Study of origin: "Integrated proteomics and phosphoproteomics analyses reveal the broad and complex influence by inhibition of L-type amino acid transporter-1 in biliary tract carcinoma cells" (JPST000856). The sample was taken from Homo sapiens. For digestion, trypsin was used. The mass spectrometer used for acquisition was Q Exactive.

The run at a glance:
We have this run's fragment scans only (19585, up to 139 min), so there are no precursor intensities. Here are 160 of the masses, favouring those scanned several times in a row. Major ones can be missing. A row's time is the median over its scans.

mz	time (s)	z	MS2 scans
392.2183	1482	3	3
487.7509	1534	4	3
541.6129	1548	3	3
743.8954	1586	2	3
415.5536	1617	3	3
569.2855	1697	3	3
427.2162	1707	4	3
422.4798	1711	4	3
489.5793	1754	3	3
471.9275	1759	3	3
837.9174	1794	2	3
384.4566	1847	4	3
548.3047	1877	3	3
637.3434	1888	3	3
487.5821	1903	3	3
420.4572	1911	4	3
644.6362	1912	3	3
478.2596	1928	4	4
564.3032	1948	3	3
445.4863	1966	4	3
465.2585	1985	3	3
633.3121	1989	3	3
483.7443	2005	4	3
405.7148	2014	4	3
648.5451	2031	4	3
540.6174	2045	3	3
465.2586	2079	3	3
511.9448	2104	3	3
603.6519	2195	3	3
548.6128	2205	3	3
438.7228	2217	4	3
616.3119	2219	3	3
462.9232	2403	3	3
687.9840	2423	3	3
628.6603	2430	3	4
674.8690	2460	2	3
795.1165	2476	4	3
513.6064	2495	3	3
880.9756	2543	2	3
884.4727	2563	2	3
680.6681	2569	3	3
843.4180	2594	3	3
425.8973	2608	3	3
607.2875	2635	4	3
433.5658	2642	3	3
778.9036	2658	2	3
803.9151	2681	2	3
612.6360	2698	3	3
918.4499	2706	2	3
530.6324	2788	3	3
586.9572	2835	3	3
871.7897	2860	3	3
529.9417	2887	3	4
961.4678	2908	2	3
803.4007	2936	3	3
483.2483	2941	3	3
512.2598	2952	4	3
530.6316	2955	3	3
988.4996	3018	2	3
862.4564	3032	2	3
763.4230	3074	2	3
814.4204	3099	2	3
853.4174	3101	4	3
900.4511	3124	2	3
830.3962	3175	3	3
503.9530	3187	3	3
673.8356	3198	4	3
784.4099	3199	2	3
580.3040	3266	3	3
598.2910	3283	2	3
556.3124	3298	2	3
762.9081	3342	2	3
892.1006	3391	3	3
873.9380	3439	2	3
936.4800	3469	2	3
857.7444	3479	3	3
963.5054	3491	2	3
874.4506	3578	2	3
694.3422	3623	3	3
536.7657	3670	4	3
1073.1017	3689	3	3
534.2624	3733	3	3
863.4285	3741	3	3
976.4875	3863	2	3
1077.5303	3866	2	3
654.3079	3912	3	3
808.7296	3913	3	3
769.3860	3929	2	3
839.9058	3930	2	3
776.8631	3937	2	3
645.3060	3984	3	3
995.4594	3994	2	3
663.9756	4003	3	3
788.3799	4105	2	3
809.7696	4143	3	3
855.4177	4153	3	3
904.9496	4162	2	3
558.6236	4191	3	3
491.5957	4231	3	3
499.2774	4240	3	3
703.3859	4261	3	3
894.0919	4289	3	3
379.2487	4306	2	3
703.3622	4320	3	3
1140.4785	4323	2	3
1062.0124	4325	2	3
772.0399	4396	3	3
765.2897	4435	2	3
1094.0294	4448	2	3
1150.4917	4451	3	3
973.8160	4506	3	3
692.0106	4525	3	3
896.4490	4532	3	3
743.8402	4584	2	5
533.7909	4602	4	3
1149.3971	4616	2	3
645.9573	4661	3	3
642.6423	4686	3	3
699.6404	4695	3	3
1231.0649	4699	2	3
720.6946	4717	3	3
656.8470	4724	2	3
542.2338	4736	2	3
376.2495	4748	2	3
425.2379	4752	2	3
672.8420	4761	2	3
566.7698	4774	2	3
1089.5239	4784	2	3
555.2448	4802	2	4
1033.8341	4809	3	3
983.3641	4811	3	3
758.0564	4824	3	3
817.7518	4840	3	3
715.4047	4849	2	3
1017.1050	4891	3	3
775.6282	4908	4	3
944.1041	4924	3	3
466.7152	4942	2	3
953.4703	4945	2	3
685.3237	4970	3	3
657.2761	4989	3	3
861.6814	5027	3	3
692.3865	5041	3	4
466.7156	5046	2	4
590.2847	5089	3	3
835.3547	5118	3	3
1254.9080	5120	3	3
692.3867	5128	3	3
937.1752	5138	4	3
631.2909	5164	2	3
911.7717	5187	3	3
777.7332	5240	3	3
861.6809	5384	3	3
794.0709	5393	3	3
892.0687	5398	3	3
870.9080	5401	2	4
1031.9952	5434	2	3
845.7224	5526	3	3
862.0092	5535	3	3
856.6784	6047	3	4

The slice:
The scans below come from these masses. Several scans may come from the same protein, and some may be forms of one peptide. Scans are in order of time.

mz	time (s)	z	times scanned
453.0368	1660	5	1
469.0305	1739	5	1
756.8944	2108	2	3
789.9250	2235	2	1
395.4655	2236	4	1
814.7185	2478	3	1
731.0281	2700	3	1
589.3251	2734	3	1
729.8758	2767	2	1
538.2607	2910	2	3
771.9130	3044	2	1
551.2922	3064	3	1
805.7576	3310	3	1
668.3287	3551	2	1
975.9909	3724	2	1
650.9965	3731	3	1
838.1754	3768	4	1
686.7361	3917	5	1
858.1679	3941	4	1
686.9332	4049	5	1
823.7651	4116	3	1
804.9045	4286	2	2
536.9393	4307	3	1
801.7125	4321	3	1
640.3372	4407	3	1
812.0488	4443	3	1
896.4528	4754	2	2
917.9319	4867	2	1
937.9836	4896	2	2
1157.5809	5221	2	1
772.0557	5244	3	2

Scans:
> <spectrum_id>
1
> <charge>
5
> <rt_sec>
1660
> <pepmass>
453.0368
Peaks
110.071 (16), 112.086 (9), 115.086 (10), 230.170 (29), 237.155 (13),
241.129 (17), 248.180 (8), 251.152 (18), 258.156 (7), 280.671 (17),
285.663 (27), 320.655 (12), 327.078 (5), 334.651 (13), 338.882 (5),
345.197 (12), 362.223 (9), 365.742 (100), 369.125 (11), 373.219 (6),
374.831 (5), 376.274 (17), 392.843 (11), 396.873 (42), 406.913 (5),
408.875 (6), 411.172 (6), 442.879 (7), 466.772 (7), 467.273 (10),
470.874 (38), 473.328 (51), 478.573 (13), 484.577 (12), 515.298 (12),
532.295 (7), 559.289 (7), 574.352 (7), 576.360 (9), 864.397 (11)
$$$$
Peaks accounted for:
  376.274 y1
  473.328 y2
  365.742 y4^2+
  466.772 y6^2+
  515.298 y7^2+
  345.197 b1
  251.152 b2^2+
  334.651 b3^2+
  285.663 b3-98^2+
  258.156 TR internal
  110.071 H immonium
  112.086 R-17 immonium
  230.170 tag ion
Best match: [TMT6plex]-DRS[Phospho]PHRSSPSDTRPK[TMT6plex]
How sure: fairly confident
Also possible: [TMT6plex]-DRSPHRSS[Phospho]PSDTRPK[TMT6plex], doubtful
Localization is not certain.
Protein: PHD finger protein 6 (PHF6, Q8IWS0)

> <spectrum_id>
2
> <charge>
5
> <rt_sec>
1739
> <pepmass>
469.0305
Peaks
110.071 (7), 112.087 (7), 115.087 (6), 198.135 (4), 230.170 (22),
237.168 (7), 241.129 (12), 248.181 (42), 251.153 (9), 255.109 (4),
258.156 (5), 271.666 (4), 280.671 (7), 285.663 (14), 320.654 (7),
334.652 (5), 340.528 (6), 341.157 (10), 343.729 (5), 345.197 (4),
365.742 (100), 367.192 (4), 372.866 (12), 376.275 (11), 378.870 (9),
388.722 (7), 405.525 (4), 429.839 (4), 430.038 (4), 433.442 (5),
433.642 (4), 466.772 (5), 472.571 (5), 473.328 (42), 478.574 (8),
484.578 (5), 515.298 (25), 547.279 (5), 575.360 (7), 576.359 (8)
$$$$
Relative to scan 1, the neutral mass is about 79.97 Da heavier. Recurring here: scan 1's b1, b2^2+, b3^2+, y1, y2, y4^2+, y6^2+ and y7^2+.
Peaks accounted for:
  376.275 y1
  473.328 y2
  237.168 y2^2+
  365.742 y4^2+
  466.772 y6^2+
  515.298 y7^2+
  345.197 b1
  251.153 b2^2+
  334.652 b3^2+
  285.663 b3-98^2+
  258.156 TR internal
  110.071 H immonium
  112.087 R-17 immonium
  230.170 tag ion
Best match: [TMT6plex]-DRS[Phospho]PHRSS[Phospho]PSDTRPK[TMT6plex]
How sure: leaning
Also possible: [TMT6plex]-DRS[Phospho]PHRS[Phospho]SPSDTRPK[TMT6plex], doubtful
Localization is not certain.
Protein: PHD finger protein 6 (PHF6, Q8IWS0)

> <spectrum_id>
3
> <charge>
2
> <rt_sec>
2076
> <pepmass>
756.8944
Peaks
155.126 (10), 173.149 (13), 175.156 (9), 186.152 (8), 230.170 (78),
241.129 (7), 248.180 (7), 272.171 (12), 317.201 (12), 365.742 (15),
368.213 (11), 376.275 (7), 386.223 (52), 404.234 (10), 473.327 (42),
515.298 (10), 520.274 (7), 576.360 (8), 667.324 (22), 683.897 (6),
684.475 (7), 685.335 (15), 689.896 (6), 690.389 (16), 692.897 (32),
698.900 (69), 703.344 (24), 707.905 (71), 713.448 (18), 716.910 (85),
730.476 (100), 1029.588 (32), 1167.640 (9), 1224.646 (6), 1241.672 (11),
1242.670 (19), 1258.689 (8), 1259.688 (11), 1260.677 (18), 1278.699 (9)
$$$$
Compared with scan 1, this peptide measures about 748.37 Da lighter. Recurring here: scan 1's y1, y2, y4^2+ and y7^2+.
Peaks accounted for:
  376.275 y1
  473.327 y2
  730.476 y4
  365.742 y4^2+
  1029.588 y7
  515.298 y7^2+
  317.201 b1
  713.448 y4-17
  386.223 b2-98
  685.335 b5-98
  520.274 b8-98^2+
  707.905 p-98^2+
  230.170 tag ion
Best match: [TMT6plex]-SS[Phospho]PSDTRPK[TMT6plex]
How sure: confident
Protein: PHD finger protein 6 (PHF6, Q8IWS0)

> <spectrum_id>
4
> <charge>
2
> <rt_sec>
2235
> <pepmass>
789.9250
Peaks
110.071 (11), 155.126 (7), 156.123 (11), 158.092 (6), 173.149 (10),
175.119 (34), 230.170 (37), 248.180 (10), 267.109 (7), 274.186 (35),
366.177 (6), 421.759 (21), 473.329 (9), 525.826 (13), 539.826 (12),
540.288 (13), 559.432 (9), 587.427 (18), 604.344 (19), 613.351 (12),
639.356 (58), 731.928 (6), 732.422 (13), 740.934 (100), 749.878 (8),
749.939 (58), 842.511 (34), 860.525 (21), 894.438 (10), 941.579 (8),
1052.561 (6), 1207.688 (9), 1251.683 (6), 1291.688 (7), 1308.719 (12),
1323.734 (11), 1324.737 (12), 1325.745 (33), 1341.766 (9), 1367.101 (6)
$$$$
Peaks accounted for:
  175.119 y1
  274.186 y2
  540.288 y4
  639.356 y5
  587.427 b1
  158.092 y1-17
  894.438 y8-98
  842.511 b4-98
  421.759 b4-98^2+
  941.579 b5-98
  539.826 b6-98^2+
  1207.688 b7-98
  604.344 b7-98^2+
  559.432 a1
  740.934 p-98^2+
  267.109 HE internal
  366.177 VHE internal
  110.071 H immonium
  230.170 tag ion
Best match: [TMT6plex]-K[TMT6plex]AS[Phospho]DVHEVR
How sure: confident
Protein: Pyruvate kinase PKM (PKM, P14618)

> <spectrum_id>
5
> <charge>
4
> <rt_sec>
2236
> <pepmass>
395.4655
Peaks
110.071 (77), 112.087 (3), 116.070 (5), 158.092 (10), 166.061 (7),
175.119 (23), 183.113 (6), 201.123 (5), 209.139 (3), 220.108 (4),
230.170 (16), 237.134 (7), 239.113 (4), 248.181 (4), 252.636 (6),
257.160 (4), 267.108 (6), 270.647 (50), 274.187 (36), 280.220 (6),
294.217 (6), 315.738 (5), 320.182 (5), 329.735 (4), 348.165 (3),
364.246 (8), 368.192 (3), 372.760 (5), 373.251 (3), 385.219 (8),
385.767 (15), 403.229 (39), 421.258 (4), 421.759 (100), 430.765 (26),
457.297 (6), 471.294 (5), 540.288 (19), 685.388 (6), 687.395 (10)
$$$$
Same neutral mass as scan 4, in a different charge state and at about the same time. Recurring here: that scan's y1, y2 and y4.
Peaks accounted for:
  175.119 y1
  274.187 y2
  403.229 y3
  540.288 y4
  270.647 y4^2+
  320.182 y5^2+
  294.217 b1^2+
  329.735 b2^2+
  158.092 y1-17
  257.160 y2-17
  385.219 y3-18
  364.246 b3-98^2+
  421.759 b4-98^2+
  471.294 b5-98^2+
  209.139 VH-28 internal
  237.134 VH internal
  239.113 HE-28 internal
  267.108 HE internal
  110.071 H immonium
  112.087 R-17 immonium
  230.170 tag ion
Best match: [TMT6plex]-K[TMT6plex]AS[Phospho]DVHEVR
How sure: confident
Protein: Pyruvate kinase PKM (PKM, P14618)

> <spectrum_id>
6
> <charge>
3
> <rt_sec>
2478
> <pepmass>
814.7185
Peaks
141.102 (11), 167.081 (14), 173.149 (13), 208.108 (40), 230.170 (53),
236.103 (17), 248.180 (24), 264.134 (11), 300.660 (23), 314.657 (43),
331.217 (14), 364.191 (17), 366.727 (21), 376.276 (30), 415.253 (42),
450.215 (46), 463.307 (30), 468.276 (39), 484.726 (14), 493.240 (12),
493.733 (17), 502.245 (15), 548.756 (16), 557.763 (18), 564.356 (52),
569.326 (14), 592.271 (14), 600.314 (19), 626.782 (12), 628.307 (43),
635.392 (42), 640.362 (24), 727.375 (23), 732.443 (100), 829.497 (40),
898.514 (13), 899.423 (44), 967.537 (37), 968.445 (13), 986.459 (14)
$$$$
Peaks accounted for:
  376.276 y1
  463.307 y2
  564.356 y3
  635.392 y4
  732.443 y5
  366.727 y5^2+
  829.497 y6
  415.253 y6^2+
  331.217 b1
  468.276 b2
  628.307 b3
  314.657 b3^2+
  727.375 b4
  364.191 b4^2+
  899.423 b6
  450.215 b6^2+
  986.459 b7
  493.733 b7^2+
  557.763 b8^2+
  898.514 y7-98
  968.445 b7-18
  484.726 b7-18^2+
  548.756 b8-18^2+
  592.271 b9-18^2+
  600.314 a3
  230.170 tag ion
Best match: [TMT6plex]-THC[Carbamidomethyl]VGDSQSSASS[Phospho]PPATSK[TMT6plex]
How sure: tentative
Also possible: [TMT6plex]-THC[Carbamidomethyl]VGDSQS[Phospho]SASSPPATSK[TMT6plex], doubtful
Localization is not certain.
Protein: Zinc finger protein 335 (ZNF335, Q9H4Z2)

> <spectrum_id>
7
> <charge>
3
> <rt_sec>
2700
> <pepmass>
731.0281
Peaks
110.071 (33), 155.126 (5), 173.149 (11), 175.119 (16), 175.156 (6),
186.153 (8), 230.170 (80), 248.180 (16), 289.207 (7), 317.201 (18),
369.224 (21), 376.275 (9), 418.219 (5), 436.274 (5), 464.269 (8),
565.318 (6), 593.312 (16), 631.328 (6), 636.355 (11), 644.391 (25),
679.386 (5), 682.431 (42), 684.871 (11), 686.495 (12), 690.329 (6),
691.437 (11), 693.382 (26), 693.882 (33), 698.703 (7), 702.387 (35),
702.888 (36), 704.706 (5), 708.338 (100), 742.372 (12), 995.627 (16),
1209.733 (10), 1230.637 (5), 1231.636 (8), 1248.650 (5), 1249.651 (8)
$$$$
Peaks accounted for:
  376.275 y1
  644.391 y4
  742.372 y11^2+
  317.201 b1
  464.269 b2
  593.312 b3
  708.338 b4
  693.382 y11-98^2+
  690.329 b4-18
  289.207 a1
  436.274 a2
  565.318 a3
  110.071 H immonium
  230.170 tag ion
  693.882 y11-98^2+ iso1
Best match: [TMT6plex]-SFEDPPNHARS[Phospho]PGNK[TMT6plex]
How sure: fairly confident
Protein: DNA (cytosine-5)-methyltransferase 1 (DNMT1, P26358)

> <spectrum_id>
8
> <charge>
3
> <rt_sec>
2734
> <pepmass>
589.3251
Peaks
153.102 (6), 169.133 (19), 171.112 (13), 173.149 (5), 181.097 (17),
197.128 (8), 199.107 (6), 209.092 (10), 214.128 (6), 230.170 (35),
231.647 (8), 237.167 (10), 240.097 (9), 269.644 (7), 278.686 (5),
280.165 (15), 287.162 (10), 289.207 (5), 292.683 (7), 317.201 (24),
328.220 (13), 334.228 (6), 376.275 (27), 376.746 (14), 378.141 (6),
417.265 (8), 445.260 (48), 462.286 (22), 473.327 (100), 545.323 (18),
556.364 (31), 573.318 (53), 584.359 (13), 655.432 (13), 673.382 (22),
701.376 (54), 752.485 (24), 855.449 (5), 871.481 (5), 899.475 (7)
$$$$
Peaks accounted for:
  287.162 y5^2+
  855.449 y9
  445.260 b3
  573.318 b5
  417.265 a3
  545.323 a5
  230.170 tag ion
Best match: [TMT6plex]-GSAGAPGIAGAPGFPGPR
How sure: tentative
Protein: Collagen alpha-1(II) chain (COL2A1, P02458), if the peptide is right

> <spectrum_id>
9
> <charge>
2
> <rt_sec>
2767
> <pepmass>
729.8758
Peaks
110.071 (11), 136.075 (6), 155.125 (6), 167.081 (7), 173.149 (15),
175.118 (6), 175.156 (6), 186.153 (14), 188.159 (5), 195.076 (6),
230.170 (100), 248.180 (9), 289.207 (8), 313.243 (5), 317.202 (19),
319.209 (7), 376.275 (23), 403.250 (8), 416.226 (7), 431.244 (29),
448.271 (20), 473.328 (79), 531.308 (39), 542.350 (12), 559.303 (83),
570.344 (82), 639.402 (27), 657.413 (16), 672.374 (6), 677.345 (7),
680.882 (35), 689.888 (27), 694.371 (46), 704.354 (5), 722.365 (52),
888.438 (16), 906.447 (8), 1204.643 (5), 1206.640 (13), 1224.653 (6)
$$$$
Peaks accounted for:
  376.275 y1
  473.328 y2
  317.202 b1
  431.244 b2
  559.303 b3
  722.365 b4
  542.350 y3-98
  639.402 y4-98
  704.354 b4-18
  888.438 b6-98
  289.207 a1
  403.250 a2
  531.308 a3
  694.371 a4
  680.882 p-98^2+
  136.075 Y immonium
  230.170 tag ion
Best match: [TMT6plex]-SNQYPS[Phospho]PK[TMT6plex]
How sure: confident
Protein: SUN domain-containing ossification factor (SUCO, Q9UBS9)

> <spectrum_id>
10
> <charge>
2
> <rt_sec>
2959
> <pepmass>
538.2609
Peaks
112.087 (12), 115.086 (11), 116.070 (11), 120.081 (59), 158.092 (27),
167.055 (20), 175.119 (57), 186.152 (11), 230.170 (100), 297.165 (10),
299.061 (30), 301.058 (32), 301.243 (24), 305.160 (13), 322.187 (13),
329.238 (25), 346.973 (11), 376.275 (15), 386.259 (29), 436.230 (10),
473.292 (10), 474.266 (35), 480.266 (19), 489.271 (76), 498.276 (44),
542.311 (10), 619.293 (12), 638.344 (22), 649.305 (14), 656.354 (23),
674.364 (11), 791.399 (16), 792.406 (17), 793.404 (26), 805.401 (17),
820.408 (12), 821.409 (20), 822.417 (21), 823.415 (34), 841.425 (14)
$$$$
Peaks accounted for:
  175.119 y1
  322.187 y2
  436.230 y3
  329.238 b1
  386.259 b2
  473.292 b3
  158.092 y1-17
  305.160 y2-17
  649.305 y6-98
  542.311 b4-98
  656.354 b5-98
  301.243 a1
  489.271 p-98^2+
  112.087 R-17 immonium
  120.081 F immonium
  230.170 tag ion
Best match: [TMT6plex]-VGSS[Phospho]NFR
How sure: confident
Protein: Keratin, type II cytoskeletal 8 (KRT8, P05787) (or a close relative)

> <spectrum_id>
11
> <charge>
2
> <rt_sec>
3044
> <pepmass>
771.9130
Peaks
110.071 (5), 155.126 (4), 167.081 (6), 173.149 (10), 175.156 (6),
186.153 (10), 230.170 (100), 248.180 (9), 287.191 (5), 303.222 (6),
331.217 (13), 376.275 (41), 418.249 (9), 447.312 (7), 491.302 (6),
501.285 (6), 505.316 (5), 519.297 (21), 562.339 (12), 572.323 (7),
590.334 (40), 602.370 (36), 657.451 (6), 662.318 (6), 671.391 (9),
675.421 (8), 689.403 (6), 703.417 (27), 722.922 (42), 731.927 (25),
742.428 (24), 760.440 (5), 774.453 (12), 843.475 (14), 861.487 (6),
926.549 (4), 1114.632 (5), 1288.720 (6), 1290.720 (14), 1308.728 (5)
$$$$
Peaks accounted for:
  376.275 y1
  505.316 y2
  602.370 y3
  331.217 b1
  418.249 b2
  519.297 b3
  590.334 b4
  703.417 b5
  774.453 b6
  671.391 y4-98
  742.428 y5-98
  926.549 y7-98
  1114.632 y9-98
  501.285 b3-18
  572.323 b4-18
  843.475 b7-98
  303.222 a1
  491.302 a3
  562.339 a4
  675.421 a5
  722.922 p-98^2+
  230.170 tag ion
Best match: [TMT6plex]-TSTAIAS[Phospho]PEK[TMT6plex]
How sure: confident
Protein: Nucleolar protein 58 (NOP58, Q9Y2X3)

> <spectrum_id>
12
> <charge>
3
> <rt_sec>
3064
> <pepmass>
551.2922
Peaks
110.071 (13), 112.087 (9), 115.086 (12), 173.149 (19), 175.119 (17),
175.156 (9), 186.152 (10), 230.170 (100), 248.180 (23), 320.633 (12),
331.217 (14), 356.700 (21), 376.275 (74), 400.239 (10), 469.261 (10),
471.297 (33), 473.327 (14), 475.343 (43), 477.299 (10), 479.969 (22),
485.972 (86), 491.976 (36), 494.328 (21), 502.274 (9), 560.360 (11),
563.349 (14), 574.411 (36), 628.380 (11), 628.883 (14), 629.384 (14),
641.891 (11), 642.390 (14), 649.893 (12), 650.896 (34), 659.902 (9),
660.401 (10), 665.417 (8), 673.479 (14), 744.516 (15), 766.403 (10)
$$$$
Peaks accounted for:
  376.275 y1
  475.343 y2
  574.411 y3
  673.479 y4
  744.516 y5
  494.328 y7^2+
  331.217 b1
  400.239 b2-98
  112.087 R-17 immonium
  230.170 tag ion
Best match: [TMT6plex]-TS[Phospho]S[Phospho]SRAVVVK[TMT6plex]
How sure: leaning
Also possible: [TMT6plex]-TS[Phospho]SS[Phospho]RAVVVK[TMT6plex], doubtful; [TMT6plex]-TSS[Phospho]S[Phospho]RAVVVK[TMT6plex], doubtful
Localization is not certain.
Protein: Keratin, type II cytoskeletal 8 (KRT8, P05787) (or a close relative)

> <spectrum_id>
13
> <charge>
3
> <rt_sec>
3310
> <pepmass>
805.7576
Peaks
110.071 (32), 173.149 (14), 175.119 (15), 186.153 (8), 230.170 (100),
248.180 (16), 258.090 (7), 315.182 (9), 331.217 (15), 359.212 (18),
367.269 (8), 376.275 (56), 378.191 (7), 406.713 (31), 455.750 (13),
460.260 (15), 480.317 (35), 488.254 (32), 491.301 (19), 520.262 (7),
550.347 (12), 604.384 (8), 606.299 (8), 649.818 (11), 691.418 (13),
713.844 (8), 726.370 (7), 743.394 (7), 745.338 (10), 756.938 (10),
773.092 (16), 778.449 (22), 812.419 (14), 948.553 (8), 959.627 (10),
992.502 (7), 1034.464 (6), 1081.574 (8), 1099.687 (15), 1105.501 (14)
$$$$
Peaks accounted for:
  376.275 y1
  367.269 y2^2+
  959.627 y4
  480.317 y4^2+
  359.212 b1
  488.254 b2
  745.338 b4
  1034.464 b7
  1105.501 b8
  1099.687 y6-98
  550.347 y6-98^2+
  331.217 a1
  460.260 a2
  773.092 p-98^3+
  230.170 tag ion
Best match: [TMT6plex]-EEPC[Carbamidomethyl]TSTAIAS[Phospho]PEK[TMT6plex]K[TMT6plex]
How sure: confident
Protein: Nucleolar protein 58 (NOP58, Q9Y2X3)

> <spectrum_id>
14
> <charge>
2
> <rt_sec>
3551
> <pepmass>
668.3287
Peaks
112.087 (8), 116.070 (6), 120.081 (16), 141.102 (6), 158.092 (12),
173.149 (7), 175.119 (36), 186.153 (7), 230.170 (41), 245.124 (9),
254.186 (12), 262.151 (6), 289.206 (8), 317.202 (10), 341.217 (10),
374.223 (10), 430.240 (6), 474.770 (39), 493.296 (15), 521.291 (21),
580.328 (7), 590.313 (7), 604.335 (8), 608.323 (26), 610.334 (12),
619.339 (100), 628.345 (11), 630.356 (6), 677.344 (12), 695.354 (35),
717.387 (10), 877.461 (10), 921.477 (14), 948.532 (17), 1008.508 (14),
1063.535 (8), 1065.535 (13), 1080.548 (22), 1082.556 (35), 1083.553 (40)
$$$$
Peaks accounted for:
  175.119 y1
  262.151 y2
  317.202 b1
  374.223 b2
  521.291 b3
  608.323 b4
  695.354 b5
  158.092 y1-17
  245.124 y2-17
  430.240 y4-98
  630.356 y6-98
  717.387 y7-98
  921.477 y9-98
  590.313 b4-18
  677.344 b5-18
  877.461 b7-98
  289.206 a1
  493.296 a3
  580.328 a4
  619.339 p-98^2+
  112.087 R-17 immonium
  120.081 F immonium
  230.170 tag ion
Best match: [TMT6plex]-SGFSSIS[Phospho]VSR
How sure: confident
Protein: Keratin, type II cytoskeletal 6B (KRT6B, P04259) (or a close relative), a common contaminant

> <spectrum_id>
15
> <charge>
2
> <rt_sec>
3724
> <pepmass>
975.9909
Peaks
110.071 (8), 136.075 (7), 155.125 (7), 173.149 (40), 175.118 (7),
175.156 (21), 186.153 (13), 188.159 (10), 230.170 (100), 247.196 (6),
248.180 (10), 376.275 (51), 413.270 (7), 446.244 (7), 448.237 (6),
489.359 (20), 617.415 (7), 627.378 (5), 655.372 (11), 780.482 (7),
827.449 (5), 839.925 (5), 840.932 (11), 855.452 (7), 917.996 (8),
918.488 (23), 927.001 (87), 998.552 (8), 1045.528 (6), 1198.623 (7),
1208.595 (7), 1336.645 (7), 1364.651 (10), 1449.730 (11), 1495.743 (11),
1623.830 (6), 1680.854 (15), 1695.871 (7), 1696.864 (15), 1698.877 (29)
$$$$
Peaks accounted for:
  376.275 y1
  489.359 y2
  617.415 y3
  780.482 y4
  998.552 y6
  1198.623 y8
  655.372 b4-98
  855.452 b6-98
  1364.651 b10-98
  927.001 p-98^2+
  136.075 Y immonium
  230.170 tag ion
Best match: [TMT6plex]-S[Phospho]RAEAESMYQIK[TMT6plex]
How sure: confident
Protein: Keratin, type II cytoskeletal 8 (KRT8, P05787) (or a close relative)

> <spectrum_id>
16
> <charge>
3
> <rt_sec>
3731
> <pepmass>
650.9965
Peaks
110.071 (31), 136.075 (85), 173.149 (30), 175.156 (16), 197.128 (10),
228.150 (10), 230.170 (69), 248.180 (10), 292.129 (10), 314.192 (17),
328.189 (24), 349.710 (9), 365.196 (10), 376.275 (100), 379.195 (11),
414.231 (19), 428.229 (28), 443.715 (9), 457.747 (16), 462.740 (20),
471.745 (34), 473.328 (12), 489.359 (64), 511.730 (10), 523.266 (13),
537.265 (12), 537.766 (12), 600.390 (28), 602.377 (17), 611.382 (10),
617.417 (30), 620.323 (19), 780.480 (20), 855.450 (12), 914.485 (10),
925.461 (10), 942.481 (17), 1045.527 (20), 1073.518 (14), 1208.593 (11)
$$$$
The same neutral mass as scan 15, in a different charge state and at about the same time. The peaks in common include scan 15's y1, y2, y3 and y4.
Peaks accounted for:
  376.275 y1
  489.359 y2
  617.417 y3
  780.480 y4
  600.390 y3-17
  228.150 b2-98^2+
  328.189 b4-98^2+
  855.450 b6-98
  428.229 b6-98^2+
  942.481 b7-98
  471.745 b7-98^2+
  511.730 b7-18^2+
  1073.518 b8-98
  537.265 b8-98^2+
  292.129 YQ internal
  136.075 Y immonium
  230.170 tag ion
  537.766 b8-98^2+ iso1
Best match: [TMT6plex]-S[Phospho]RAEAESMYQIK[TMT6plex]
How sure: confident
Protein: Keratin, type II cytoskeletal 8 (KRT8, P05787) (or a close relative)

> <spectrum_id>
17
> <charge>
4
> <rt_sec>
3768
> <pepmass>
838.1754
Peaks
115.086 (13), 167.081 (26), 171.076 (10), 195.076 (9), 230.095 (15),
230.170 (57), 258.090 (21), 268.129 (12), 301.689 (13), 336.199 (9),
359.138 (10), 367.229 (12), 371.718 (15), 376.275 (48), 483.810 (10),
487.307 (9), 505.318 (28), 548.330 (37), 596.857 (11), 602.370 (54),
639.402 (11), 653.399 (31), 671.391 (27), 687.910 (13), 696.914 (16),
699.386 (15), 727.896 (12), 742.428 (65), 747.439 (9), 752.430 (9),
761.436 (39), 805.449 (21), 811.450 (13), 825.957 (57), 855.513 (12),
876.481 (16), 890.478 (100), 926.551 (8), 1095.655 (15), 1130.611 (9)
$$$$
Against scan 11, the neutral mass is about 1806.86 Da heavier. Recurring here: scan 11's y1, y2 and y3.
Peaks accounted for:
  376.275 y1
  505.318 y2
  602.370 y3
  301.689 y3^2+
  367.229 b1
  483.810 b4^2+
  1095.655 b5
  548.330 b5^2+
  596.857 b6^2+
  653.399 b7^2+
  696.914 b8^2+
  761.436 b9^2+
  825.957 b10^2+
  890.478 b11^2+
  487.307 y2-18
  671.391 y4-98
  336.199 y4-98^2+
  742.428 y5-98
  371.718 y5-98^2+
  855.513 y6-98
  926.551 y7-98
  687.910 b8-18^2+
  752.430 b9-18^2+
  230.095 PC[Carbamidomethyl]-28 internal
  258.090 PC[Carbamidomethyl] internal
  359.138 PC[Carbamidomethyl]T internal
  230.170 tag ion
Best match: [TMT6plex]-HIK[TMT6plex]EEPLSEEEPC[Carbamidomethyl]TSTAIAS[Phospho]PEK[TMT6plex]
How sure: confident
Protein: Nucleolar protein 58 (NOP58, Q9Y2X3)

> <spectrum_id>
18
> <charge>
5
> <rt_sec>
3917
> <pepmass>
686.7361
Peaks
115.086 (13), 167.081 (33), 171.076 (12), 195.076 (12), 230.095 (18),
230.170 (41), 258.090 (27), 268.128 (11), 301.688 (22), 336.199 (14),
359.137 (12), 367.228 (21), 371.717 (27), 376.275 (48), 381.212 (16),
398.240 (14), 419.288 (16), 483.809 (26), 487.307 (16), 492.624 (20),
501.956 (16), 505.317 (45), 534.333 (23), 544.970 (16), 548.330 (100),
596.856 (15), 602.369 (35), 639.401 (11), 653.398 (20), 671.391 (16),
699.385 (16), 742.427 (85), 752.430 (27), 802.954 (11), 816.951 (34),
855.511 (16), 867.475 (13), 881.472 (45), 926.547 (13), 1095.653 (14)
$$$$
Relative to scan 17, the neutral mass is about 79.97 Da heavier. Recurring here: that scan's b5, b5^2+, b6^2+, b7^2+, y1, y2, y3 and y3^2+.
Peaks accounted for:
  376.275 y1
  505.317 y2
  602.369 y3
  301.688 y3^2+
  367.228 b1
  419.288 b3^2+
  483.809 b4^2+
  1095.653 b5
  548.330 b5^2+
  596.856 b6^2+
  398.240 b6^3+
  653.398 b7^2+
  487.307 y2-18
  671.391 y4-98
  336.199 y4-98^2+
  742.427 y5-98
  371.717 y5-98^2+
  855.511 y6-98
  926.547 y7-98
  752.430 b9-98^2+
  816.951 b10-98^2+
  881.472 b11-98^2+
  230.095 PC[Carbamidomethyl]-28 internal
  258.090 PC[Carbamidomethyl] internal
  359.137 PC[Carbamidomethyl]T internal
  230.170 tag ion
Best match: [TMT6plex]-HIK[TMT6plex]EEPLS[Phospho]EEEPC[Carbamidomethyl]TSTAIAS[Phospho]PEK[TMT6plex]
How sure: confident
Protein: Nucleolar protein 58 (NOP58, Q9Y2X3)

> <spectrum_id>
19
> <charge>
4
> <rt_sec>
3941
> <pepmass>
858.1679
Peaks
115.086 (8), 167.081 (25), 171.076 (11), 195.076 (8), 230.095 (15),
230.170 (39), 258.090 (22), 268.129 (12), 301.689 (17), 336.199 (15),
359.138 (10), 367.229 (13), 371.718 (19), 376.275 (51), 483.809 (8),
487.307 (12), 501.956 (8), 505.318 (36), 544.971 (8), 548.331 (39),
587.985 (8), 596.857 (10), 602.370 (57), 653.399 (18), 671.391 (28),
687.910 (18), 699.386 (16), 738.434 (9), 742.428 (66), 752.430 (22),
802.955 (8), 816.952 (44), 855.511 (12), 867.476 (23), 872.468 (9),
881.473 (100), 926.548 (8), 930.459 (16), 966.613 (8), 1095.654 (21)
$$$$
Same neutral mass as scan 18, at another charge and at about the same time. Recurring here: that scan's b5, b5^2+, b6^2+, b7^2+, y1, y2, y3 and y3^2+.
Peaks accounted for:
  376.275 y1
  505.318 y2
  602.370 y3
  301.689 y3^2+
  367.229 b1
  966.613 b4
  483.809 b4^2+
  1095.654 b5
  548.331 b5^2+
  596.857 b6^2+
  653.399 b7^2+
  930.459 b11^2+
  487.307 y2-18
  671.391 y4-98
  336.199 y4-98^2+
  742.428 y5-98
  371.718 y5-98^2+
  855.511 y6-98
  926.548 y7-98
  687.910 b8-98^2+
  752.430 b9-98^2+
  816.952 b10-98^2+
  881.473 b11-98^2+
  230.095 PC[Carbamidomethyl]-28 internal
  258.090 PC[Carbamidomethyl] internal
  359.138 PC[Carbamidomethyl]T internal
  230.170 tag ion
Best match: [TMT6plex]-HIK[TMT6plex]EEPLS[Phospho]EEEPC[Carbamidomethyl]TSTAIAS[Phospho]PEK[TMT6plex]
How sure: confident
Protein: Nucleolar protein 58 (NOP58, Q9Y2X3)

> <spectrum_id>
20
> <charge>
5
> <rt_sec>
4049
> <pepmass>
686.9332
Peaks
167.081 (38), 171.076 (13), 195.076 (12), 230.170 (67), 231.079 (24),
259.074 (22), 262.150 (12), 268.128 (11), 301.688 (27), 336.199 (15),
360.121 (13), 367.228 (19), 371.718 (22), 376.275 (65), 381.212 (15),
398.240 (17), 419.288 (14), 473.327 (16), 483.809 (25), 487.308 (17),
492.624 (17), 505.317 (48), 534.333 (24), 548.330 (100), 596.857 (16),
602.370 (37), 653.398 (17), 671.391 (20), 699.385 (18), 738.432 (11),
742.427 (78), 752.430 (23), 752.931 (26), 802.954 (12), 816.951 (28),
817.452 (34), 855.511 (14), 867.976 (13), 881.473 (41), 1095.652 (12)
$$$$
Peaks accounted for:
  376.275 y1
  505.317 y2
  602.370 y3
  301.688 y3^2+
  367.228 b1
  419.288 b3^2+
  483.809 b4^2+
  1095.652 b5
  548.330 b5^2+
  596.857 b6^2+
  398.240 b6^3+
  653.398 b7^2+
  487.308 y2-18
  671.391 y4-98
  336.199 y4-98^2+
  742.427 y5-98
  371.718 y5-98^2+
  855.511 y6-98
  752.430 b9-98^2+
  816.951 b10-98^2+
  881.473 b11-98^2+
  230.170 tag ion
  752.931 b9-98^2+ iso1
  817.452 b10-98^2+ iso1
Best match: [TMT6plex]-HIK[TMT6plex]EEPLS[Phospho]EEEPC[Carbamidomethyl]TSTAIAS[Phospho]PEK[TMT6plex] with an M+1 precursor
How sure: confident
Protein: Nucleolar protein 58 (NOP58, Q9Y2X3)

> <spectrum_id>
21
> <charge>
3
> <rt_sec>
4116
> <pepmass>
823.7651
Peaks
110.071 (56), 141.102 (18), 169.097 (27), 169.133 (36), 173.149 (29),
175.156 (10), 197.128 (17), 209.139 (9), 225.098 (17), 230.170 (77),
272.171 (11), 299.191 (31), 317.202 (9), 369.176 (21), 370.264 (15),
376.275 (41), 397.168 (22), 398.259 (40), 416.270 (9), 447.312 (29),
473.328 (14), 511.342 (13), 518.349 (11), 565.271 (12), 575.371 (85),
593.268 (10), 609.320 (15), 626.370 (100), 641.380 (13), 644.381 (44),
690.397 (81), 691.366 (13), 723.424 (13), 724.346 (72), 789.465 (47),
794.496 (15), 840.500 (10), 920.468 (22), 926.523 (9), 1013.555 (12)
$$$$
Peaks accounted for:
  376.275 y1
  447.312 y2
  518.349 y3
  575.371 y4
  690.397 y5
  789.465 y6
  926.523 y7
  1013.555 y8
  691.366 y12^2+
  397.168 b1
  609.320 b3
  724.346 b4
  920.468 b6
  398.259 b2-98
  511.342 b3-98
  626.370 b4-98
  723.424 b5-98
  369.176 a1
  141.102 PA-28 internal
  169.097 PA internal
  169.133 PV-28 internal
  197.128 PV internal
  225.098 SH internal
  593.268 PVGDSH internal
  110.071 H immonium
  230.170 tag ion
Best match: [TMT6plex]-S[Phospho]VIDPVPAPVGDSHVDGAAK[TMT6plex]
How sure: confident
Protein: Serine/threonine-protein kinase PAK 2 (PAK2, Q13177)

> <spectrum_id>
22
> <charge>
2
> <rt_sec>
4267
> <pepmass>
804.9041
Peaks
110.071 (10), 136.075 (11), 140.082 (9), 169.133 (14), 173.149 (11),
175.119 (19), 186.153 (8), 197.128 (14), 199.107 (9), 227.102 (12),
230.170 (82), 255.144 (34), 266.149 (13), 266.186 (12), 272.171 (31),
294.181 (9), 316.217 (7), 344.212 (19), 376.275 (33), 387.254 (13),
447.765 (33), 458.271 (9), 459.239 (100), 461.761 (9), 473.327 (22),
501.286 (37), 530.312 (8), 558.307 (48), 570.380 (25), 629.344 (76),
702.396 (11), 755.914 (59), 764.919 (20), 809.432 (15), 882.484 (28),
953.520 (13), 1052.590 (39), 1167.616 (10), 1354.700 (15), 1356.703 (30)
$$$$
Peaks accounted for:
  175.119 y1
  272.171 y2
  458.271 y4
  702.396 y6
  344.212 b1
  459.239 b2
  558.307 b3
  629.344 b4
  255.144 y2-17
  882.484 y8-98
  953.520 y9-98
  1052.590 y10-98
  1167.616 y11-98
  809.432 b6-98
  316.217 a1
  530.312 a3
  755.914 p-98^2+
  169.133 VP-28 internal
  197.128 VP internal
  230.170 tag ion
Best match: [TMT6plex]-NDVAPT[Phospho]LMSVPR
How sure: confident
Protein: Cadherin-1 (CDH1, P12830)

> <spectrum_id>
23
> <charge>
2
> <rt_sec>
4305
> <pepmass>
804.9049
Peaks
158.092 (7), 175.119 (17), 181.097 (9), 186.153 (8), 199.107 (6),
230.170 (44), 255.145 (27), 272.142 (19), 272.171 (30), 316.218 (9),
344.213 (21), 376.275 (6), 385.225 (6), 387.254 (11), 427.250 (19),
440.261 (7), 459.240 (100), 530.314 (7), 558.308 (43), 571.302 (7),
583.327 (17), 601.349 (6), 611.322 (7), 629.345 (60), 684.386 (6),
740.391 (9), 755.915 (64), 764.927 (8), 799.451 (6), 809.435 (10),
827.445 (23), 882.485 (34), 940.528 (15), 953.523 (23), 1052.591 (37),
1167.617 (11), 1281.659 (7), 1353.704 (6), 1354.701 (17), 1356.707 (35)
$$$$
Same precursor as scan 22. A modification may sit on another residue here, which would move the fragments between the two sites. The peaks in common include that scan's b1, b2, b3, b4, y1 and y2.
Peaks accounted for:
  175.119 y1
  272.171 y2
  344.213 b1
  459.240 b2
  558.308 b3
  629.345 b4
  827.445 b6
  940.528 b7
  158.092 y1-17
  255.145 y2-17
  440.261 y4-98
  571.302 y5-98
  684.386 y6-98
  882.485 y8-98
  953.523 y9-98
  1052.591 y10-98
  1167.617 y11-98
  809.435 b6-18
  316.218 a1
  530.314 a3
  601.349 a4
  799.451 a6
  755.915 p-98^2+
  181.097 PT-18 internal
  199.107 PT internal
  230.170 tag ion
Best match: [TMT6plex]-NDVAPTLMS[Phospho]VPR
How sure: confident
Protein: Cadherin-1 (CDH1, P12830)

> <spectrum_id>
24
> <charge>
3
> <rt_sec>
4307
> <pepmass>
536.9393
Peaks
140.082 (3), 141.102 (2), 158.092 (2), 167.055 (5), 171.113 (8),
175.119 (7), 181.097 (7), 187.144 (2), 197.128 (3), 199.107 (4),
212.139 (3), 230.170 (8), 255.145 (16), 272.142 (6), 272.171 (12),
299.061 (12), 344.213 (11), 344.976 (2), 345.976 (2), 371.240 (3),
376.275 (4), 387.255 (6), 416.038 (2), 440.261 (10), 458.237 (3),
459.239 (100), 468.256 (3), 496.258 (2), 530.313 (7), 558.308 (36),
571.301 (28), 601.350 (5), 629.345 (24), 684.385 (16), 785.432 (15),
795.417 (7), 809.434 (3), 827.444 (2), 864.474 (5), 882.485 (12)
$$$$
Same neutral mass as scan 23, at another charge and at about the same time. Shared peaks include that scan's b1, b2, b3, b4, b6, y1 and y2.
Peaks accounted for:
  175.119 y1
  272.171 y2
  371.240 y3
  344.213 b1
  459.239 b2
  558.308 b3
  629.345 b4
  827.444 b6
  158.092 y1-17
  255.145 y2-17
  440.261 y4-98
  571.301 y5-98
  684.385 y6-98
  785.432 y7-98
  882.485 y8-98
  809.434 b6-18
  530.313 a3
  601.350 a4
  171.113 VA internal
  181.097 PT-18 internal
  197.128 VP internal
  199.107 PT internal
  230.170 tag ion
Best match: [TMT6plex]-NDVAPTLMS[Phospho]VPR
How sure: confident
Protein: Cadherin-1 (CDH1, P12830)

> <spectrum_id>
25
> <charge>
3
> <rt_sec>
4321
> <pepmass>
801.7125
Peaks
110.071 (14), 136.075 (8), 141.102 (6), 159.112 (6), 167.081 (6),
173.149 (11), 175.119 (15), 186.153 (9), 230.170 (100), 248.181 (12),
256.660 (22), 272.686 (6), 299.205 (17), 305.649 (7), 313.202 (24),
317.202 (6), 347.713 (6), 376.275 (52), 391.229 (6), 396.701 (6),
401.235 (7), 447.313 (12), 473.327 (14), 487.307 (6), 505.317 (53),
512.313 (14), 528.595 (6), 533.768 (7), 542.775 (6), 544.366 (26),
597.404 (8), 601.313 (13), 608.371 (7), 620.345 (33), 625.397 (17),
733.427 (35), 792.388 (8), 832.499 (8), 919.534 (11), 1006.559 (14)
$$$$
Peaks accounted for:
  376.275 y1
  505.317 y2
  620.345 y3
  733.427 y4
  832.499 y5
  919.534 y6
  1006.559 y7
  305.649 b3^2+
  487.307 y2-18
  512.313 b3-98
  256.660 b3-98^2+
  625.397 b4-98
  313.202 b4-98^2+
  792.388 b5-98
  396.701 b5-98^2+
  230.170 tag ion
Best match: [TMT6plex]-RGS[Phospho]IS[Phospho]SM[Oxidation]SSVSSVLDEK[TMT6plex]
How sure: fairly confident
Protein: Rabenosyn-5 (RBSN, Q9H1K0)

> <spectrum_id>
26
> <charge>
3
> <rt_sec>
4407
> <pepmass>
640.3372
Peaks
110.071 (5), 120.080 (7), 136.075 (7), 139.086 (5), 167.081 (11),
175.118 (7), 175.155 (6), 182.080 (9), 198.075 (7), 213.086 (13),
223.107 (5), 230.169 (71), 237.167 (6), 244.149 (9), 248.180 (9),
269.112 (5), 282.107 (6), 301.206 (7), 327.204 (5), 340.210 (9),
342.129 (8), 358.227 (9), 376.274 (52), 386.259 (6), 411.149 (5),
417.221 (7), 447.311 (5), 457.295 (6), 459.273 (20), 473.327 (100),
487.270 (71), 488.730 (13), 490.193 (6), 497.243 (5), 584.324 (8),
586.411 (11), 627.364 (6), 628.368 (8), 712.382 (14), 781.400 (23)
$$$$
Peaks accounted for:
  376.274 y1
  473.327 y2
  237.167 y2^2+
  586.411 y3
  301.206 b1
  358.227 b2
  487.270 b3
  584.324 b4
  712.382 b5
  459.273 a3
  213.086 PD internal
  342.129 PDE internal
  230.169 tag ion
Best match: [TMT6plex]-AGEPQS[Phospho]PDELLPK[TMT6plex]
How sure: confident
Protein: Mitochondrial import receptor subunit TOM22 homolog (TOMM22, Q9NS69)

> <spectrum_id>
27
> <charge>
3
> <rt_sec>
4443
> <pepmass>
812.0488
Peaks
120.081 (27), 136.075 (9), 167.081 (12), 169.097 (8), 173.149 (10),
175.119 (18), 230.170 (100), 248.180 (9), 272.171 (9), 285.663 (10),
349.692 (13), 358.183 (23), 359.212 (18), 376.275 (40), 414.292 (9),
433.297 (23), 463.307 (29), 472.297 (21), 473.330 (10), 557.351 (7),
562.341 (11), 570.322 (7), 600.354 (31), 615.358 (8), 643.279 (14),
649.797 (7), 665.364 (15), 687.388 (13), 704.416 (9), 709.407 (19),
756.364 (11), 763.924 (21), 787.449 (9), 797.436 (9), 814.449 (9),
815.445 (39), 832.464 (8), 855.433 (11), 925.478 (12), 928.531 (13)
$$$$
Peaks accounted for:
  175.119 y1
  359.212 b1
  472.297 b2
  600.354 b3
  687.388 b4
  815.445 b5
  928.531 b6
  358.183 y3-98
  797.436 b5-18
  787.449 a5
  230.170 tag ion
Best match: [TMT6plex]-ELQSQISDTSVVLSM[Oxidation]DNS[Phospho]R
How sure: leaning
Protein: Keratin, type II cytoskeletal 8 (KRT8, P05787) (or a close relative), if the peptide is right

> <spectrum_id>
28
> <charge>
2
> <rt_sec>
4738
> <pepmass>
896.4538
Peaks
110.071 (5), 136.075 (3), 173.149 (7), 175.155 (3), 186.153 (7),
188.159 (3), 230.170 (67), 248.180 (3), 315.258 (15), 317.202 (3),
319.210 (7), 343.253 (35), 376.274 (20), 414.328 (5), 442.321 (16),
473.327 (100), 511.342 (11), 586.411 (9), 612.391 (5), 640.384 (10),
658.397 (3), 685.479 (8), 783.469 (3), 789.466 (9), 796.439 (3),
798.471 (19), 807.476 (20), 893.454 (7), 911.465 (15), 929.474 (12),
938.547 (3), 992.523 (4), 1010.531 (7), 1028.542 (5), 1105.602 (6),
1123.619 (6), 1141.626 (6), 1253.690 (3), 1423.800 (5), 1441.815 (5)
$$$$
Peaks accounted for:
  376.274 y1
  473.327 y2
  586.411 y3
  685.479 y4
  343.253 b1
  442.321 b2
  658.397 b4
  511.342 b3-18
  640.384 b4-18
  315.258 a1
  414.328 a2
  230.170 tag ion
Best match: [TMT6plex]-LVSES[Phospho]S[Phospho]DVLPK[TMT6plex]
How sure: tentative
Also possible: [TMT6plex]-LVS[Phospho]ESS[Phospho]DVLPK[TMT6plex], doubtful; [TMT6plex]-LVS[Phospho]ES[Phospho]SDVLPK[TMT6plex], doubtful
Localization is not certain.
Protein: Keratin, type II cytoskeletal 8 (KRT8, P05787) (or a close relative)

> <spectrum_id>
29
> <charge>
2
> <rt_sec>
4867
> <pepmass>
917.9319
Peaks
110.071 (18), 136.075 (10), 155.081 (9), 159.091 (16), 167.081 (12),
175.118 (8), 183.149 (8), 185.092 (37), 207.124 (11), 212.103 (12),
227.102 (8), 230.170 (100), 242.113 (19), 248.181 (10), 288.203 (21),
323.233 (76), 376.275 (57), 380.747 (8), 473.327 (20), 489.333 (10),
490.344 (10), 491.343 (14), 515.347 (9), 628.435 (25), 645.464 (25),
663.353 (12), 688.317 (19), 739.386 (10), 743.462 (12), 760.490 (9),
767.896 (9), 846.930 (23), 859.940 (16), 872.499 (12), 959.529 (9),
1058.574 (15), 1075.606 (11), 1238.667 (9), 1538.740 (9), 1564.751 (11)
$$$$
Peaks accounted for:
  376.275 y1
  645.464 y3
  760.490 y4
  1075.606 y6
  1238.667 y7
  663.353 y8^2+
  185.092 b2
  242.113 b3
  515.347 y2-17
  628.435 y3-17
  743.462 y4-17
  872.499 y5-17
  1058.574 y6-17
  167.081 b2-18
  136.075 Y immonium
  159.091 W immonium
  230.170 tag ion
Best match: [Acetyl]-AAGTS[Phospho]SYWEDLRK[TMT6plex]
How sure: leaning
Also possible: [Acetyl]-AAGT[Phospho]SSYWEDLRK[TMT6plex], doubtful; [Acetyl]-AAGTSS[Phospho]YWEDLRK[TMT6plex], doubtful
Localization is not certain.
Protein: Golgi SNAP receptor complex member 1 (GOSR1, O95249)

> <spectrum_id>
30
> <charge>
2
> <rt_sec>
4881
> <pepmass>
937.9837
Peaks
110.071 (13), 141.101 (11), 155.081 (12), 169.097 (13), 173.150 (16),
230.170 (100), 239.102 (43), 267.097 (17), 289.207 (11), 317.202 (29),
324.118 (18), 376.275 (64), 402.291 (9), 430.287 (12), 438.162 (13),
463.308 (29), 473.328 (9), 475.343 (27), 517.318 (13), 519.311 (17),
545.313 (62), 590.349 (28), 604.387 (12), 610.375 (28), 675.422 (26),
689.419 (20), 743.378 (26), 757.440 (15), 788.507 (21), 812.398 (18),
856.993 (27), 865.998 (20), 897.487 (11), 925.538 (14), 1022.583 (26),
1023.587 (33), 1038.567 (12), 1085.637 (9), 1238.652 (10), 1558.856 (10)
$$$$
Peaks accounted for:
  376.275 y1
  475.343 y2
  604.387 y3
  675.422 y4
  788.507 y5
  317.202 b1
  430.287 b2
  545.313 b3
  1085.637 y8-98
  743.378 b5-64
  289.207 a1
  402.291 a2
  517.318 a3
  230.170 tag ion
Best match: [TMT6plex]-SLDM[Oxidation]DS[Phospho]IIAEVK[TMT6plex]
How sure: confident
Protein: Keratin, type II cytoskeletal 8 (KRT8, P05787) (or a close relative)

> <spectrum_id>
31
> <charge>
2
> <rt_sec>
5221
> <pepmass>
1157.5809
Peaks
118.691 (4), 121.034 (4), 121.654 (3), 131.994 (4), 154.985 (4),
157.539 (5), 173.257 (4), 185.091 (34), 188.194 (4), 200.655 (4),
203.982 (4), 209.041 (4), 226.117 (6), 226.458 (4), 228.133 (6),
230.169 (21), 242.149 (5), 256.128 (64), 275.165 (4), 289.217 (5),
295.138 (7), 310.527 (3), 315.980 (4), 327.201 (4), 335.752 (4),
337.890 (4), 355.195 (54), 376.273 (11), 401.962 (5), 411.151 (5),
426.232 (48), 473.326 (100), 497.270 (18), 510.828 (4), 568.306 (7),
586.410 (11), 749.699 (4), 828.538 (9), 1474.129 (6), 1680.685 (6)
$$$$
Compared with scan 26, the neutral mass is about 395.16 Da heavier. Recurring here: that scan's y1, y2 and y3.
Peaks accounted for:
  376.273 y1
  473.326 y2
  586.410 y3
  828.538 y5
  185.091 b2
  256.128 b3
  355.195 b4
  426.232 b5
  497.270 b6
  568.306 b7
  228.133 a3
  327.201 a4
  226.117 PQ internal
  242.149 AAV internal
  230.169 tag ion
Best match: [Acetyl]-AAAVAAAGAGEPQS[Phospho]PDELLPK[TMT6plex]
How sure: confident
Protein: Mitochondrial import receptor subunit TOM22 homolog (TOMM22, Q9NS69)

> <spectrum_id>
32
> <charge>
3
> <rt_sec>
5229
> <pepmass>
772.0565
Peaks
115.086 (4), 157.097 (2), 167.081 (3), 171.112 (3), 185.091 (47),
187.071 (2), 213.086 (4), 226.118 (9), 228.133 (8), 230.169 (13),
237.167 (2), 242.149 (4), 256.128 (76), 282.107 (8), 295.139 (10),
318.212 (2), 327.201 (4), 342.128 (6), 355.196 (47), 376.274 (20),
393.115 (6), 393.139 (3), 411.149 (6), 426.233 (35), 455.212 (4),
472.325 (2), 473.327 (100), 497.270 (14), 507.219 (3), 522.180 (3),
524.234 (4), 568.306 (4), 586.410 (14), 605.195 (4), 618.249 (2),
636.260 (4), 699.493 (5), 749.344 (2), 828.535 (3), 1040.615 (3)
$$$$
Same neutral mass as scan 31, at another charge and at about the same time. The peaks in common include that scan's b4, b5, b6, b7, y1, y2, y3 and y5.
Peaks accounted for:
  376.274 y1
  473.327 y2
  237.167 y2^2+
  586.410 y3
  699.493 y4
  828.535 y5
  1040.615 y7
  185.091 b2
  256.128 b3
  355.196 b4
  426.233 b5
  497.270 b6
  568.306 b7
  167.081 b2-18
  157.097 a2
  228.133 a3
  327.201 a4
  171.112 AV internal
  187.071 GE internal
  213.086 PD internal
  226.118 PQ internal
  242.149 AAV internal
  342.128 PDE internal
  393.115 PQS[Phospho] internal
  455.212 PDEL internal
  605.195 PQS[Phospho]PD internal
  230.169 tag ion
Best match: [Acetyl]-AAAVAAAGAGEPQS[Phospho]PDELLPK[TMT6plex]
How sure: confident
Protein: Mitochondrial import receptor subunit TOM22 homolog (TOMM22, Q9NS69)

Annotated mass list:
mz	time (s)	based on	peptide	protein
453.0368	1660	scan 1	[TMT6plex]-DRS[Phospho]PHRSSPSDTRPK[TMT6plex] (site uncertain)	PHF6
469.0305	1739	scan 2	[TMT6plex]-DRS[Phospho]PHRSS[Phospho]PSDTRPK[TMT6plex] (site uncertain)	PHF6
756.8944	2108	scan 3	[TMT6plex]-SS[Phospho]PSDTRPK[TMT6plex]	PHF6
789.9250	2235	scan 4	[TMT6plex]-K[TMT6plex]AS[Phospho]DVHEVR	PKM
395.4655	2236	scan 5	[TMT6plex]-K[TMT6plex]AS[Phospho]DVHEVR	PKM
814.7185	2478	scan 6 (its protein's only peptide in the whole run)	[TMT6plex]-THC[Carbamidomethyl]VGDSQSSASS[Phospho]PPATSK[TMT6plex] (site uncertain)	ZNF335 (rests on one peptide)
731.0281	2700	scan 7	[TMT6plex]-SFEDPPNHARS[Phospho]PGNK[TMT6plex]	DNMT1
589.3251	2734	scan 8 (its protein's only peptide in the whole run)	[TMT6plex]-GSAGAPGIAGAPGFPGPR (uncertain)	COL2A1, if the peptide is right (rests on one peptide)
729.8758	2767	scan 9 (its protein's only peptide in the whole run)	[TMT6plex]-SNQYPS[Phospho]PK[TMT6plex]	SUCO (rests on one peptide)
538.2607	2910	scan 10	[TMT6plex]-VGSS[Phospho]NFR	KRT8 (or a close relative)
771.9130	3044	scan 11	[TMT6plex]-TSTAIAS[Phospho]PEK[TMT6plex]	NOP58
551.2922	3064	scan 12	[TMT6plex]-TS[Phospho]S[Phospho]SRAVVVK[TMT6plex] (site uncertain)	KRT8 (or a close relative)
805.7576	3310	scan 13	[TMT6plex]-EEPC[Carbamidomethyl]TSTAIAS[Phospho]PEK[TMT6plex]K[TMT6plex]	NOP58
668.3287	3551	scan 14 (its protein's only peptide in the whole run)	[TMT6plex]-SGFSSIS[Phospho]VSR	KRT6B (or a close relative), a contaminant (rests on one peptide)
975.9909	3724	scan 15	[TMT6plex]-S[Phospho]RAEAESMYQIK[TMT6plex]	KRT8 (or a close relative)
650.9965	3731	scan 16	[TMT6plex]-S[Phospho]RAEAESMYQIK[TMT6plex]	KRT8 (or a close relative)
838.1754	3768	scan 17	[TMT6plex]-HIK[TMT6plex]EEPLSEEEPC[Carbamidomethyl]TSTAIAS[Phospho]PEK[TMT6plex]	NOP58
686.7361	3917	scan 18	[TMT6plex]-HIK[TMT6plex]EEPLS[Phospho]EEEPC[Carbamidomethyl]TSTAIAS[Phospho]PEK[TMT6plex]	NOP58
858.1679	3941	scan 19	[TMT6plex]-HIK[TMT6plex]EEPLS[Phospho]EEEPC[Carbamidomethyl]TSTAIAS[Phospho]PEK[TMT6plex]	NOP58
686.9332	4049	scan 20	[TMT6plex]-HIK[TMT6plex]EEPLS[Phospho]EEEPC[Carbamidomethyl]TSTAIAS[Phospho]PEK[TMT6plex] with an M+1 precursor	NOP58
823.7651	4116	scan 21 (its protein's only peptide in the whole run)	[TMT6plex]-S[Phospho]VIDPVPAPVGDSHVDGAAK[TMT6plex]	PAK2 (rests on one peptide)
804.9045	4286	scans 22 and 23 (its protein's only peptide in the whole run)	[TMT6plex]-NDVAPTLMS[Phospho]VPR	CDH1 (rests on one peptide)
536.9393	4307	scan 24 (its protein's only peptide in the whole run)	[TMT6plex]-NDVAPTLMS[Phospho]VPR	CDH1 (rests on one peptide)
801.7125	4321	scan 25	[TMT6plex]-RGS[Phospho]IS[Phospho]SM[Oxidation]SSVSSVLDEK[TMT6plex]	RBSN
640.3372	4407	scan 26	[TMT6plex]-AGEPQS[Phospho]PDELLPK[TMT6plex]	TOMM22
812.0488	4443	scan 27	[TMT6plex]-ELQSQISDTSVVLSM[Oxidation]DNS[Phospho]R (uncertain)	KRT8 (or a close relative), if the peptide is right
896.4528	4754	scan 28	[TMT6plex]-LVSES[Phospho]S[Phospho]DVLPK[TMT6plex] (site uncertain)	KRT8 (or a close relative)
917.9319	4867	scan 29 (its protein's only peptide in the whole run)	[Acetyl]-AAGTS[Phospho]SYWEDLRK[TMT6plex] (site uncertain)	GOSR1 (rests on one peptide)
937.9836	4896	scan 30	[TMT6plex]-SLDM[Oxidation]DS[Phospho]IIAEVK[TMT6plex]	KRT8 (or a close relative)
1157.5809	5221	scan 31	[Acetyl]-AAAVAAAGAGEPQS[Phospho]PDELLPK[TMT6plex]	TOMM22
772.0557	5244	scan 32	[Acetyl]-AAAVAAAGAGEPQS[Phospho]PDELLPK[TMT6plex]	TOMM22

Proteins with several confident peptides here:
- Scans 1, 2 and 3: 2 peptides of PHD finger protein 6 (PHF6, Q8IWS0). These scans cover residues 197-211 of its 365 residues.
- Scans 10, 12, 15, 16, 28 and 30: 5 peptides of Keratin, type II cytoskeletal 8 (KRT8, P05787). These scans cover residues 41-47, 253-264, 274-285, 455-464 and 473-483 of its 483 residues. Scan 27 may belong here too.
- Scans 11, 13, 17, 18, 19 and 20: 3 peptides of Nucleolar protein 58 (NOP58, Q9Y2X3). These scans cover residues 495-518 of its 529 residues.
- Scans 26, 31 and 32: 2 peptides of Mitochondrial import receptor subunit TOM22 homolog (TOMM22, Q9NS69). These scans cover residues 2-22 of its 142 residues.